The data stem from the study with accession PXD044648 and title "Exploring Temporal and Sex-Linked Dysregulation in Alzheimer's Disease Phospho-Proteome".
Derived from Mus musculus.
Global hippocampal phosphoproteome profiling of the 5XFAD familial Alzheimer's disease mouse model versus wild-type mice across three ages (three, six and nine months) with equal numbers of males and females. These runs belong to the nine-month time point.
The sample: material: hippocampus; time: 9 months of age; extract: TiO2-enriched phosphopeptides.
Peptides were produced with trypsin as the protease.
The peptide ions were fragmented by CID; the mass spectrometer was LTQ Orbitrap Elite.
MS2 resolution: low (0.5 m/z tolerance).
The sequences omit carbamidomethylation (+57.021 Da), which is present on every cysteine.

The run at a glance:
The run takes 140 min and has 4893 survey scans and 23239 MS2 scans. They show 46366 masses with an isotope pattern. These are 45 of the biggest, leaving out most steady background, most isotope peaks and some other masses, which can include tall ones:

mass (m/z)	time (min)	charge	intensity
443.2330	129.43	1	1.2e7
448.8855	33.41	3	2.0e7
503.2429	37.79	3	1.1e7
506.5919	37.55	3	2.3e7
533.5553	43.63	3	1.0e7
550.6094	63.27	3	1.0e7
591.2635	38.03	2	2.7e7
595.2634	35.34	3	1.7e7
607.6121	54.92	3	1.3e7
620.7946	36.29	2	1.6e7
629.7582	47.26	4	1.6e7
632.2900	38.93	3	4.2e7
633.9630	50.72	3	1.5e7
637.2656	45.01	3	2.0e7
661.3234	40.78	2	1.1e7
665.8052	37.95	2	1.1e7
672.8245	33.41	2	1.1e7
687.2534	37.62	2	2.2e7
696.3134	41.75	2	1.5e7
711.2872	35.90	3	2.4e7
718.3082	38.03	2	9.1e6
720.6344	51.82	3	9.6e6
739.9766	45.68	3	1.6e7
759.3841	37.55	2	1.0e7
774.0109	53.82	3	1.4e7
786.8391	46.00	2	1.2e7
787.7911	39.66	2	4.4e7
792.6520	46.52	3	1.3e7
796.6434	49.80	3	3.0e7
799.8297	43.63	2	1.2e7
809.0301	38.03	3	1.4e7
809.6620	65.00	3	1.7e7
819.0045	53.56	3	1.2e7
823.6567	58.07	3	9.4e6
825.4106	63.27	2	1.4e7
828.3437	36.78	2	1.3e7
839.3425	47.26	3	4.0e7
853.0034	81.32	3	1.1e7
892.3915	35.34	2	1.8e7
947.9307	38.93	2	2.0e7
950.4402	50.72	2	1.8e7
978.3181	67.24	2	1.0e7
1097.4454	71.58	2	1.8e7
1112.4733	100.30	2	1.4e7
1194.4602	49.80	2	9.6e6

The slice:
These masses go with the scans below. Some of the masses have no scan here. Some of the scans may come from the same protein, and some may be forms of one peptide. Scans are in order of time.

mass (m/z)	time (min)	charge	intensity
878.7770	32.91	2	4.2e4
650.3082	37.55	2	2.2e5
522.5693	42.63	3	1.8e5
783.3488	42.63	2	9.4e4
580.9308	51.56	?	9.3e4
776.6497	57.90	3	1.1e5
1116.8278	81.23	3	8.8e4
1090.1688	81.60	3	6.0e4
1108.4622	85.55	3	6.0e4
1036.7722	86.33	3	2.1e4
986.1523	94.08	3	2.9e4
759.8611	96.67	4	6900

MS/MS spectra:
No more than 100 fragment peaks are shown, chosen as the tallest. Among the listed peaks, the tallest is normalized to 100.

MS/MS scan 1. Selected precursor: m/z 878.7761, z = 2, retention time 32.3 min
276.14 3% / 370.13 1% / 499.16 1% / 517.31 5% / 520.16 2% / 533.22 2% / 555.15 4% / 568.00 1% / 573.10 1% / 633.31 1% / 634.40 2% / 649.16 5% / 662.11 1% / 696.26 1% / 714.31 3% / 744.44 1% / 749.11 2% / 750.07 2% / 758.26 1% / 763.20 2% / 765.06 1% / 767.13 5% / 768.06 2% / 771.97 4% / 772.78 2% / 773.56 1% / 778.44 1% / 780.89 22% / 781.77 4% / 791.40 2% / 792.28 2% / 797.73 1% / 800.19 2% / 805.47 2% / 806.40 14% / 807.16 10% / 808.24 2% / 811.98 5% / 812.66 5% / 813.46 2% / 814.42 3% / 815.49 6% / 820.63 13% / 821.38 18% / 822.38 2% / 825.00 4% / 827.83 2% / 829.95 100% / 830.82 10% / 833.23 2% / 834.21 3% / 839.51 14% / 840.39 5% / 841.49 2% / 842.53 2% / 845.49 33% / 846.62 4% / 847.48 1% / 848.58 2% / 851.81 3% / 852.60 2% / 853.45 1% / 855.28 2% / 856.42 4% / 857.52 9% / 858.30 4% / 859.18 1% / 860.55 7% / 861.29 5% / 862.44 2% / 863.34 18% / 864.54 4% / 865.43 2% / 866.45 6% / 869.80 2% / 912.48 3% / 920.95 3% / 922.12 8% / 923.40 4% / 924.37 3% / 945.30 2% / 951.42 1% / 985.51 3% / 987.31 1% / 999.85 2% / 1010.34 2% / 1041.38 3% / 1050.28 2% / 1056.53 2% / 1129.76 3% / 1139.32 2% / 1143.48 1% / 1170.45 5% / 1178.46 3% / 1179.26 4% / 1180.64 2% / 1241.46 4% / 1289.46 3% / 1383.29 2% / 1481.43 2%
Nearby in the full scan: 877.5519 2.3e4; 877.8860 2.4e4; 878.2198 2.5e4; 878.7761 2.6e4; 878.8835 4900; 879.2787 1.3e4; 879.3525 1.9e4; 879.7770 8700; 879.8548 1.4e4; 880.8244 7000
Interpreted peaks: 276.14 = y2 +EK | 520.16 = y4 +ED | 649.16 = y5 +E | 945.30 = y7 +S(+79.97)E | 1289.46 = y10 +SEQ | 821.38 = y13(2+) +GS(+79.97)E | 555.15 = b6 | 811.98 = b8 +EQ | 1481.43 = b13 | 370.13 = b5-H3PO4 | 714.31 = b8-H3PO4 | 1139.32 = b11-H3PO4 | 1383.29 = b13-H3PO4 | 829.95 = prec-H3PO4(2+)
Call: GGGS(+79.97)ESEQS(+79.97)EEEDEK (confidence 0.80) or GGGSES(+79.97)EQS(+79.97)EEEDEK (confidence 0.20)
Same sequence; the site is what is uncertain.
From: AP-3 complex subunit beta-2 (Ap3b2, Q9JME5)

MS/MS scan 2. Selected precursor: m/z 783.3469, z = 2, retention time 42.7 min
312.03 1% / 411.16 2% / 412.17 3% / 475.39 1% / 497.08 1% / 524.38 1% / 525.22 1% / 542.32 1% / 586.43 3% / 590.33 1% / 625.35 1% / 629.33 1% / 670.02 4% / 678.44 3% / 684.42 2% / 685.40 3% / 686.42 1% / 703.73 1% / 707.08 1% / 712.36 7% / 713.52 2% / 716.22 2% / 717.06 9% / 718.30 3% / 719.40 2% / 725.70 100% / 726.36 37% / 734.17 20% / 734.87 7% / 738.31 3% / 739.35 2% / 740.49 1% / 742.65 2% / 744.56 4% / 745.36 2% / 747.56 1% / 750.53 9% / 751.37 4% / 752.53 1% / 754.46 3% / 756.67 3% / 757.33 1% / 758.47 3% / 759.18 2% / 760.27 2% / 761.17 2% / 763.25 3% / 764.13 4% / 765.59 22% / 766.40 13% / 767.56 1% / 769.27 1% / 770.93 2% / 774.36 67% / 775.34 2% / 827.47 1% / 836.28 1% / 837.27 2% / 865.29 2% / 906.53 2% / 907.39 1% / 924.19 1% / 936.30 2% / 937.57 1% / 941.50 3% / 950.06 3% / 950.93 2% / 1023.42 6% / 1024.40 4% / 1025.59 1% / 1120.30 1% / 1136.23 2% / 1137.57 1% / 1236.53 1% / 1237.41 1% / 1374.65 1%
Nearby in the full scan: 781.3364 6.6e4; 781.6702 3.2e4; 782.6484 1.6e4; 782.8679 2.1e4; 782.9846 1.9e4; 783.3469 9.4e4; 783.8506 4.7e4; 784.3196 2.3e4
Interpreted peaks: 411.16 = y3 +VHR | 712.36 = y6 +STL | 586.43 = y10(2+) | 670.02 = y11(2+) +S(+79.97) | 837.27 = b7-NH3 | 734.17 = prec-H3PO4(2+) | 774.36 = prec-H2O(2+) | 713.52 = y6 isotope
Call: QVS(+79.97)TENDSTLVHR (confidence 0.85) or QVST(+79.97)ENDSTLVHR (confidence 0.05)
Same sequence; the site is what is uncertain.
From: E3 ubiquitin-protein ligase MYCBP2 (Mycbp2, Q7TPH6)

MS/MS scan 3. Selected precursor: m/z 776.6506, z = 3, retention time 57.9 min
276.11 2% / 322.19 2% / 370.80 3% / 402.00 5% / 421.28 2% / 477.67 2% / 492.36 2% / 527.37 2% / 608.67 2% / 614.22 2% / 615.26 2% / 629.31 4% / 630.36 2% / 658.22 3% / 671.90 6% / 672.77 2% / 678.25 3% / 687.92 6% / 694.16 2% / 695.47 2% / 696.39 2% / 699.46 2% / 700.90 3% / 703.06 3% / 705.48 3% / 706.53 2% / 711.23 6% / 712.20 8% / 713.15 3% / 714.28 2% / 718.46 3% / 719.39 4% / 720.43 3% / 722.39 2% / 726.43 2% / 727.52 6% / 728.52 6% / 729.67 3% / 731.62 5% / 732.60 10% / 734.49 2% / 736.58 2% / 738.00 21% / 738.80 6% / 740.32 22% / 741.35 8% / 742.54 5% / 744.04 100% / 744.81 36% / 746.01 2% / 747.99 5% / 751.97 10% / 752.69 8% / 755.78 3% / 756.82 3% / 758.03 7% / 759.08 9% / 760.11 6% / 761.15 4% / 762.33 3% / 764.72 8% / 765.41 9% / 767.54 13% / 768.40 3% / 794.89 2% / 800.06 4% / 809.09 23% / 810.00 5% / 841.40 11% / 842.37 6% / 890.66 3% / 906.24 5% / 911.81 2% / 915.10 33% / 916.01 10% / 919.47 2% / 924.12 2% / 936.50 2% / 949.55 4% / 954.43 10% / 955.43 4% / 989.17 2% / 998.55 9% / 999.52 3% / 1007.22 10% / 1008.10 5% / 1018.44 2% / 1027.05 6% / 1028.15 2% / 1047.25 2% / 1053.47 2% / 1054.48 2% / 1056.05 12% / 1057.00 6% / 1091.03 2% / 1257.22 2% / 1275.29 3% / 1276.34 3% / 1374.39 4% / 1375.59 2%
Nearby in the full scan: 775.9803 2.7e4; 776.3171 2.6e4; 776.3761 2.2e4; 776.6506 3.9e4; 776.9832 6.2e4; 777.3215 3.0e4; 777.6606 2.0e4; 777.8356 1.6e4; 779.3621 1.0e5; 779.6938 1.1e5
Interpreted peaks: 740.32 = y6 | 841.40 = y7 +T | 954.43 = y8 +L | 1053.47 = y9 +V | 915.10 = y16(2+) | 998.55 = y17(2+) +S(+79.97) | 1056.05 = y18(2+) +D | 712.20 = b6 | 1275.29 = b11 | 1374.39 = b12 +V | 1027.05 = b18(2+) | 949.55 = y17-H3PO4(2+) | 402.00 = b4-H3PO4 | 694.16 = b6-H2O | 711.23 = b7-H3PO4 | 906.24 = b8-H2O | 809.09 = b7 or y14(2+) | 1007.22 = b9-H2O or y18-H3PO4(2+) | 744.04 = prec-H3PO4(3+) | 713.15 = b6 isotope | 741.35 = y6 isotope | 842.37 = y7 isotope | 955.43 = y8 isotope | 1054.48 = y9 isotope | 1276.34 = b11 isotope | 1375.59 = b12 isotope
Call: GCDS(+79.97)PDPDTSYVLTPHTEEK (confidence 0.99)
From: Isoform 3 of Myocyte-specific enhancer factor 2A (Mef2a, Q60929-3)

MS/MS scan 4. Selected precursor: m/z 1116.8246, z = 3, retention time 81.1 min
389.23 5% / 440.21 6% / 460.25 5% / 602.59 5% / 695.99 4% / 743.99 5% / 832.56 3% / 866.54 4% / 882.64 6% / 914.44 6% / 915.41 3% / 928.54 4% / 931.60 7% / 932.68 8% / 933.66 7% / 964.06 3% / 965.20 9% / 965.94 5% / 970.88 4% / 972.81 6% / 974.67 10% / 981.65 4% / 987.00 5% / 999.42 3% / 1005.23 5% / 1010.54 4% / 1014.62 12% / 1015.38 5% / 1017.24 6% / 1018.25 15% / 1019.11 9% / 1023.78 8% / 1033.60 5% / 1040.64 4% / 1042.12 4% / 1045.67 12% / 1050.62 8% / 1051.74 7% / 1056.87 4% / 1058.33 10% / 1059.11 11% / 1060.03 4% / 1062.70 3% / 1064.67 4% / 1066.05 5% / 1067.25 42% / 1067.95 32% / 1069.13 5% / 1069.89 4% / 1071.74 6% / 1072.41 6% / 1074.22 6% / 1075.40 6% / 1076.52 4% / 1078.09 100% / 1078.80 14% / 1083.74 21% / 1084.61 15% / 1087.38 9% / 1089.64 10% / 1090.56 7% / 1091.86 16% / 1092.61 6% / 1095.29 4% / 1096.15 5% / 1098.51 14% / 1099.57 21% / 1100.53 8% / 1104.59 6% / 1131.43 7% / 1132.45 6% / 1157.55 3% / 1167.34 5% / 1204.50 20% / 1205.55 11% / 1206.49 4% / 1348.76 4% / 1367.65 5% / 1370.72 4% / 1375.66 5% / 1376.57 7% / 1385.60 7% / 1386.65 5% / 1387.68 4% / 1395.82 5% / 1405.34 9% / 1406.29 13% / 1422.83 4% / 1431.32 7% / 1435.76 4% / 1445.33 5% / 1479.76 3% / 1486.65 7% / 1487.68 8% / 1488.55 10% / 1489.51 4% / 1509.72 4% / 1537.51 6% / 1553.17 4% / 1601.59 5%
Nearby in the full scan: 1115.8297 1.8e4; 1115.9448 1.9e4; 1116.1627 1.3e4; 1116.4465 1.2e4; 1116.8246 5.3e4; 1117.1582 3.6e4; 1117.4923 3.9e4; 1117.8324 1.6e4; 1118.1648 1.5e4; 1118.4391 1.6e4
Interpreted peaks: 389.23 = y3 +LEK | 1204.50 = y10 | 1385.60 = y11 +T(+79.97) | 1486.65 = y12 +T | 987.00 = y16(2+) | 1131.43 = b10 | 1375.66 = b12 +PF | 1488.55 = b13 +L | 931.60 = b16(2+) +EDE | 1089.64 = y9-H2O | 440.21 = b4-H3PO4 | 999.42 = b9-H2O | 1033.60 = b10-H3PO4 | 695.99 = b13-H3PO4(2+) | 882.64 = b16-H3PO4(2+) | 1023.78 = b18-H3PO4(2+) | 1395.82 = b24-H3PO4(2+) | 1431.32 = b25-H3PO4(2+) | 1487.68 = b26-H3PO4(2+) | 1083.74 = prec-H3PO4(3+) | 1132.45 = b10 isotope | 1205.55 = y10 isotope | 1386.65 = y11 isotope | 1489.51 = b13 isotope
Call: KLES(+79.97)PPPSTNPFLEDETT(+79.97)PEM(+15.99)EELALEK selected as M+1 (confidence 0.85) or KLESPPPS(+79.97)TNPFLEDETT(+79.97)PEM(+15.99)EELALEK selected as M+1 (confidence 0.10)
Same sequence; the site is what is uncertain.
From: Vacuolar protein sorting-associated protein 53 homolog (Vps53, Q8CCB4)

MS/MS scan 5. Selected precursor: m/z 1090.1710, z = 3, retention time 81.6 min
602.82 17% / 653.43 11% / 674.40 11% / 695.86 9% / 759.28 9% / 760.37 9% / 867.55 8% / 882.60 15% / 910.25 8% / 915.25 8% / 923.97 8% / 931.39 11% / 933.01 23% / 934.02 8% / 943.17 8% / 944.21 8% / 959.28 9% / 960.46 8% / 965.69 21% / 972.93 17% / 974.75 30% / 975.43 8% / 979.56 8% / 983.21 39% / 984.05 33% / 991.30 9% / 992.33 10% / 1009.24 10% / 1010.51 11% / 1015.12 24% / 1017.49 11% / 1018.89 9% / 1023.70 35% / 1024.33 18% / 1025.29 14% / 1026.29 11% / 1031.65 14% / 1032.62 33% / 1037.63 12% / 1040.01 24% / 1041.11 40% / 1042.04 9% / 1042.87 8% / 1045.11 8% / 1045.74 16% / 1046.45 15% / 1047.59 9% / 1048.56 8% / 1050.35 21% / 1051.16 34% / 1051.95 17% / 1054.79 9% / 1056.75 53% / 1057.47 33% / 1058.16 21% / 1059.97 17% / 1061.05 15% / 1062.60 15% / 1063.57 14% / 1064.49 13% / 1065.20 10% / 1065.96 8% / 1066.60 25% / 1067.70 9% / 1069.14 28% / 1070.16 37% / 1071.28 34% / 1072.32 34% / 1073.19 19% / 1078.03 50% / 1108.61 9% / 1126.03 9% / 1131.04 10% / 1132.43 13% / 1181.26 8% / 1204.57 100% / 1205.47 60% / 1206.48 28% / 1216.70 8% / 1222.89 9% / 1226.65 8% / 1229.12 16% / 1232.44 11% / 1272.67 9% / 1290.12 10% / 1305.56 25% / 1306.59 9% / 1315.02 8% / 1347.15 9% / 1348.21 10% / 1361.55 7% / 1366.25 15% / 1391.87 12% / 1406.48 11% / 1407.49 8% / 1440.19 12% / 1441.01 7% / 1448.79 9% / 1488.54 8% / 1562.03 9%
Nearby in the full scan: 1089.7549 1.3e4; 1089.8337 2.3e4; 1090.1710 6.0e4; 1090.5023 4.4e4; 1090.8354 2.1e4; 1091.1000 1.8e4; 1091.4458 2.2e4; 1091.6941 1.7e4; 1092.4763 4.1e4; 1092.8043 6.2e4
Interpreted peaks: 1204.57 = y10 | 1305.56 = y11 +T | 1406.48 = y12 +T | 1069.14 = y18(2+) | 1126.03 = y19(2+) +N | 1017.49 = b9 | 1488.54 = b13 | 931.39 = b16(2+) +EDE | 1032.62 = b18(2+) +TT | 1348.21 = b23(2+) | 695.86 = b13-H3PO4(2+) | 882.60 = b16-H3PO4(2+) | 933.01 = b17-H3PO4(2+) | 1023.70 = b18-H2O(2+) | 1440.19 = b25(2+) or y25-H2O(2+) | 1057.47 = prec-H3PO4(3+) | 1205.47 = y10 isotope | 1306.59 = y11 isotope | 1407.49 = y12 isotope
Call: KLES(+79.97)PPPSTNPFLEDETTPEM(+15.99)EELALEK selected as M+1 (confidence 0.75) or KLESPPPS(+79.97)TNPFLEDETTPEM(+15.99)EELALEK selected as M+1 (confidence 0.10) or anything else (confidence 0.15)
Same sequence; the site is what is uncertain.
From: Vacuolar protein sorting-associated protein 53 homolog (Vps53, Q8CCB4)

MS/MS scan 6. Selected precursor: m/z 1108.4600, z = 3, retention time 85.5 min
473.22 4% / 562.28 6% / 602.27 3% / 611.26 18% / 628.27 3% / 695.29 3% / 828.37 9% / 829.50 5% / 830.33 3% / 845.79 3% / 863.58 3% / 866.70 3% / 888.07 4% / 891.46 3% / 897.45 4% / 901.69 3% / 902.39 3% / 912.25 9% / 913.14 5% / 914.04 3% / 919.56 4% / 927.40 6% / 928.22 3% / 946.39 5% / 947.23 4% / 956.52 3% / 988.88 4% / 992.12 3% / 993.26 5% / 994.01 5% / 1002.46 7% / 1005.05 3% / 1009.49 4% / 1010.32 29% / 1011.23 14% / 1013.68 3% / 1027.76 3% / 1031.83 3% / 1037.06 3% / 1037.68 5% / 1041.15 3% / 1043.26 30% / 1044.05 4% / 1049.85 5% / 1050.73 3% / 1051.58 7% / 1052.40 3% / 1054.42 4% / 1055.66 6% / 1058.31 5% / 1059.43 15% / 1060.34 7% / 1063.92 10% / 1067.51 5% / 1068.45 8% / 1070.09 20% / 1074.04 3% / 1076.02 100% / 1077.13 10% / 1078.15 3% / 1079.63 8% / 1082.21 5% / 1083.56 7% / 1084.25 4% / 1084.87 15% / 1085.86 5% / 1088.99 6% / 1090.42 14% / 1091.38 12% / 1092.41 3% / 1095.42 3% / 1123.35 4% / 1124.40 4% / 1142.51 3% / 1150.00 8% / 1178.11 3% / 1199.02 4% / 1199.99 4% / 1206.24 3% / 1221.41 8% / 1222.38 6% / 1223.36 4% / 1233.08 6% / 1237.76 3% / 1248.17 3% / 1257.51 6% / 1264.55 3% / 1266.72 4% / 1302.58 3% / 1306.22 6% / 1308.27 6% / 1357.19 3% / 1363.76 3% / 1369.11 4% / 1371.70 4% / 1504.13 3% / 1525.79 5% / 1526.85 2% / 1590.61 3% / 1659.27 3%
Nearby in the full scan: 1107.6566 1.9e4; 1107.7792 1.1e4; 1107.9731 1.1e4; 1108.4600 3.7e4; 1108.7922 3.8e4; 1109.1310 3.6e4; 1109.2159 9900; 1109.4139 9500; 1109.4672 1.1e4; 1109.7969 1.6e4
Interpreted peaks: 473.22 = y4 | 602.27 = y5 +E | 1124.40 = y9 | 1221.41 = y10 +P | 611.26 = y10(2+) | 927.40 = b9 | 912.25 = b16(2+) | 828.37 = y7 or b8 | 1076.02 = prec-H3PO4(3+) | 928.22 = b9 isotope | 1222.38 = y10 isotope
Call: ATTPQLTDVS(+79.97)EDLDQQS(+79.97)LPS(+79.97)EPEEALNR (confidence 0.95)
From: Reticulophagy regulator 2 (Retreg2, Q6NS82)

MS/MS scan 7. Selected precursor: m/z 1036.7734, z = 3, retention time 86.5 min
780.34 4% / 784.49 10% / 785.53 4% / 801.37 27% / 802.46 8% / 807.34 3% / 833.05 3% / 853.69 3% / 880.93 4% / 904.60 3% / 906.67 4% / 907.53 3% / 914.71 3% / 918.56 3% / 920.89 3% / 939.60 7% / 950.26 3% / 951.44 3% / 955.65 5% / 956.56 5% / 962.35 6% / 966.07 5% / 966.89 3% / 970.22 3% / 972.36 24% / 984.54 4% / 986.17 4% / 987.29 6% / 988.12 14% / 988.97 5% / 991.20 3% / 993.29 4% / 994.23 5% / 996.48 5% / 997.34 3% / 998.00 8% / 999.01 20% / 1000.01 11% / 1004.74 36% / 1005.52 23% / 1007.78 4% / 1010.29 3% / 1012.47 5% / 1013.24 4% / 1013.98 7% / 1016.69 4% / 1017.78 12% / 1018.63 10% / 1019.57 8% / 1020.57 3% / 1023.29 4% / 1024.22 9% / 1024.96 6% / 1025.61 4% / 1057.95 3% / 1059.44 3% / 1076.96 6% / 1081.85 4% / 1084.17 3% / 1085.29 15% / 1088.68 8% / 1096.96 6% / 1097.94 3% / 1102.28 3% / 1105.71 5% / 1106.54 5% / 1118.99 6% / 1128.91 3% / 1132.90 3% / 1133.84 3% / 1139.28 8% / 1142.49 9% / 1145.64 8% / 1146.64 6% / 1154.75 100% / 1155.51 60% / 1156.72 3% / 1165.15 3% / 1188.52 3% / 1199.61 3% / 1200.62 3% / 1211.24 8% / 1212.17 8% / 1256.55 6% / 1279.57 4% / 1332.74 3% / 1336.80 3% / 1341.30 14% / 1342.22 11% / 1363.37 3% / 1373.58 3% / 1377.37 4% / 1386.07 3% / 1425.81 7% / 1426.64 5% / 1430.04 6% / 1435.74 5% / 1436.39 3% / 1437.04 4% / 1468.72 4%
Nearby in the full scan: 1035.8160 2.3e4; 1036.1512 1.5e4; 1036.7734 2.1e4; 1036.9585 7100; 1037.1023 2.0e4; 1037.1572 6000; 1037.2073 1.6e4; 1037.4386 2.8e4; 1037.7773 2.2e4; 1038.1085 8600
Interpreted peaks: 780.34 = y6 | 999.01 = y17(2+) | 1154.75 = y20(2+) +PDV | 1211.24 = y21(2+) +I | 1341.30 = y23(2+) +PY | 801.37 = b7 | 1199.61 = b11 | 784.49 = b15-H3PO4(2+) or b7-NH3 | 802.46 = b7 isotope
Call: NLEAPYIPDVSS(+79.97)PSDTSNFDVDDDM(+15.99)LR (confidence 0.60) or NLEAPYIPDVSSPSDTS(+79.97)NFDVDDDM(+15.99)LR (confidence 0.15) or NLEAPYIPDVSSPSDT(+79.97)SNFDVDDDM(+15.99)LR (confidence 0.05) or anything else (confidence 0.20)
Same sequence; the site is what is uncertain.
From: Serine/threonine-protein kinase MRCK beta (Cdc42bpb, Q7TT50), if the peptide is right

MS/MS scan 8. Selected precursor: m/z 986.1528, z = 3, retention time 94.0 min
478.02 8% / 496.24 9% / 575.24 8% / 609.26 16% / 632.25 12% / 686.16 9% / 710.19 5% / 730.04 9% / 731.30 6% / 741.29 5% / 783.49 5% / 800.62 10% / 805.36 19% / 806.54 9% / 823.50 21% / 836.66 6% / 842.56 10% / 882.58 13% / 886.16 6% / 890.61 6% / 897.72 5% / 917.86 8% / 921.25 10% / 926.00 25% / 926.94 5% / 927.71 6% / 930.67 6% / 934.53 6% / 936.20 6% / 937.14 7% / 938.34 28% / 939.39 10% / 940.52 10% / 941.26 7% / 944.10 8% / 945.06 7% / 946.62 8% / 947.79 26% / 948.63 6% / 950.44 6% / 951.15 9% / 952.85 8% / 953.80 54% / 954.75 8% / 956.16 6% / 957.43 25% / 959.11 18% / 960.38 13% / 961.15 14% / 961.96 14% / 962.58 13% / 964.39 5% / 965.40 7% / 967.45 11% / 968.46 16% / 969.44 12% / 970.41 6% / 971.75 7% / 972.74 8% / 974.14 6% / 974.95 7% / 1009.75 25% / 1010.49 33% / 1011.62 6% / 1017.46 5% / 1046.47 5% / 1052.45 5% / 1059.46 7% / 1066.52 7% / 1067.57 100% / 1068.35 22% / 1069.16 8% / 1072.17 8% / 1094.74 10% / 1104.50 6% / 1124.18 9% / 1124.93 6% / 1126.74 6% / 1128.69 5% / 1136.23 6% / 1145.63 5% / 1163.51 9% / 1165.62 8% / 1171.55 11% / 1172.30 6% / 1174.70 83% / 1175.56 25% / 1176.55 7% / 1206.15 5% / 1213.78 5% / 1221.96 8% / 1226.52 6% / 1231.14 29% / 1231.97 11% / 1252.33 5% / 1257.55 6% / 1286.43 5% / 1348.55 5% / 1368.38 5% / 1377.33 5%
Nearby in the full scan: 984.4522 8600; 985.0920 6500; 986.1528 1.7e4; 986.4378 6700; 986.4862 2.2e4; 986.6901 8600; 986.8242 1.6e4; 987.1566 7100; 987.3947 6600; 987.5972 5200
Interpreted peaks: 632.25 = y5 | 731.30 = y6 +V | 1145.63 = y10 | 882.58 = y15(2+) | 926.00 = y16(2+) +S | 1009.75 = y18(2+) +PA | 1067.57 = y19(2+) +D | 1124.18 = y20(2+) +I | 1174.70 = y21(2+) +T | 1231.14 = y22(2+) +I | 496.24 = b5 | 609.26 = b6 +I | 823.50 = b8 +TI | 938.34 = b9 +D | 1163.51 = b22(2+) | 805.36 = b8-H2O | 1017.46 = b10-H2O | 961.15 = y18-H3PO4(2+) or y17(2+) | 1165.62 = y21-H2O(2+) or a12 | 953.80 = prec-H3PO4(3+) | 806.54 = b8-H2O isotope | 939.39 = b9 isotope
Call: ADLPVITIDPASPQS(+79.97)PESVDLVNEELK (confidence 0.80) or ADLPVITIDPAS(+79.97)PQSPESVDLVNEELK (confidence 0.20)
Same sequence; the site is what is uncertain.
From: Sodium/hydrogen exchanger 1 (Slc9a1, Q61165)

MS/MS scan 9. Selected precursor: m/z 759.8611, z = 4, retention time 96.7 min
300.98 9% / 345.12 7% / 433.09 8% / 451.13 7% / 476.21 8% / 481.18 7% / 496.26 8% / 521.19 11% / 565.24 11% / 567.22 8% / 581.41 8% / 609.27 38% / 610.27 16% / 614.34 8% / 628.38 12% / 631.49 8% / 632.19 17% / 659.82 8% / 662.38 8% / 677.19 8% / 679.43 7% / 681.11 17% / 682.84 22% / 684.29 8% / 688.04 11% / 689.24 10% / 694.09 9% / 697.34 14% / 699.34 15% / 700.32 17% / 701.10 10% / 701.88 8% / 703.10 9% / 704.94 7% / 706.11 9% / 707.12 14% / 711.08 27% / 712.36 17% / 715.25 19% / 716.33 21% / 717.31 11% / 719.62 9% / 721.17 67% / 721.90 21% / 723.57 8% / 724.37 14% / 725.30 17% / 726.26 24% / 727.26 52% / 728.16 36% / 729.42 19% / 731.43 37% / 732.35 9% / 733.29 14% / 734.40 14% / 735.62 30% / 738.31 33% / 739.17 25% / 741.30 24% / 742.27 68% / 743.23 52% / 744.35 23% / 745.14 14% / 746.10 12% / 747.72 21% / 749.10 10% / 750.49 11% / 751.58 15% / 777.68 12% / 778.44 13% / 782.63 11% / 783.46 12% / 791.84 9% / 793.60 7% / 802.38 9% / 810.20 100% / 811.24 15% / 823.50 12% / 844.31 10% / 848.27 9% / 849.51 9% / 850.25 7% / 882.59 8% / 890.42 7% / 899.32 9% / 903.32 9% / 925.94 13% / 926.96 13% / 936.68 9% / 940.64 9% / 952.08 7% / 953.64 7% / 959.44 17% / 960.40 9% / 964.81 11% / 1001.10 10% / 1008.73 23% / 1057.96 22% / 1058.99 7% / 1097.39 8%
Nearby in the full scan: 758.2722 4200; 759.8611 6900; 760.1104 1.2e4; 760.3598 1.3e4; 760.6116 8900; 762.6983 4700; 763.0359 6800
Interpreted peaks: 632.19 = y5 | 731.43 = y6 +V | 844.31 = y7 +L | 959.44 = y8 +D | 882.59 = y15(2+) | 496.26 = b5 | 609.27 = b6 +I | 823.50 = b8 +TI | 614.34 = y5-H2O | 721.17 = y13-H3PO4(2+) | 581.41 = a6 | 735.62 = prec-H3PO4(4+) | 610.27 = b6 isotope | 732.35 = y6 isotope | 960.40 = y8 isotope
Call: ADLPVITIDPAS(+79.97)PQSPES(+79.97)VDLVNEELK (confidence 0.75) or ADLPVITIDPASPQS(+79.97)PES(+79.97)VDLVNEELK (confidence 0.10) or ADLPVIT(+79.97)IDPASPQSPES(+79.97)VDLVNEELK (confidence 0.05)
Same sequence; the site is what is uncertain.
From: Sodium/hydrogen exchanger 1 (Slc9a1, Q61165)

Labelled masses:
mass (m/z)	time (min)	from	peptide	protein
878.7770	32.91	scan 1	GGGS(+79.97)ESEQS(+79.97)EEEDEK (site uncertain)	Ap3b2
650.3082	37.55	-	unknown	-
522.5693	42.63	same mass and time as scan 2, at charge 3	QVS(+79.97)TENDSTLVHR (site uncertain)	Mycbp2
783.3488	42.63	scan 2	QVS(+79.97)TENDSTLVHR (site uncertain)	Mycbp2
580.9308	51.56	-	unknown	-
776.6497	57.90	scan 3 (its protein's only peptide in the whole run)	GCDS(+79.97)PDPDTSYVLTPHTEEK	Mef2a (rests on one peptide)
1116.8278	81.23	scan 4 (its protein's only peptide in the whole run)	KLES(+79.97)PPPSTNPFLEDETT(+79.97)PEM(+15.99)EELALEK selected as M+1 (site uncertain)	Vps53 (rests on one peptide)
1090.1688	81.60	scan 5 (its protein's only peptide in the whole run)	KLES(+79.97)PPPSTNPFLEDETTPEM(+15.99)EELALEK selected as M+1 (site uncertain)	Vps53 (rests on one peptide)
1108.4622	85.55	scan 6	ATTPQLTDVS(+79.97)EDLDQQS(+79.97)LPS(+79.97)EPEEALNR	Retreg2
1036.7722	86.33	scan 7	NLEAPYIPDVSS(+79.97)PSDTSNFDVDDDM(+15.99)LR (uncertain)	Cdc42bpb, if the peptide is right
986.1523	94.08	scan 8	ADLPVITIDPASPQS(+79.97)PESVDLVNEELK (site uncertain)	Slc9a1
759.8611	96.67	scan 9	ADLPVITIDPAS(+79.97)PQSPES(+79.97)VDLVNEELK (site uncertain)	Slc9a1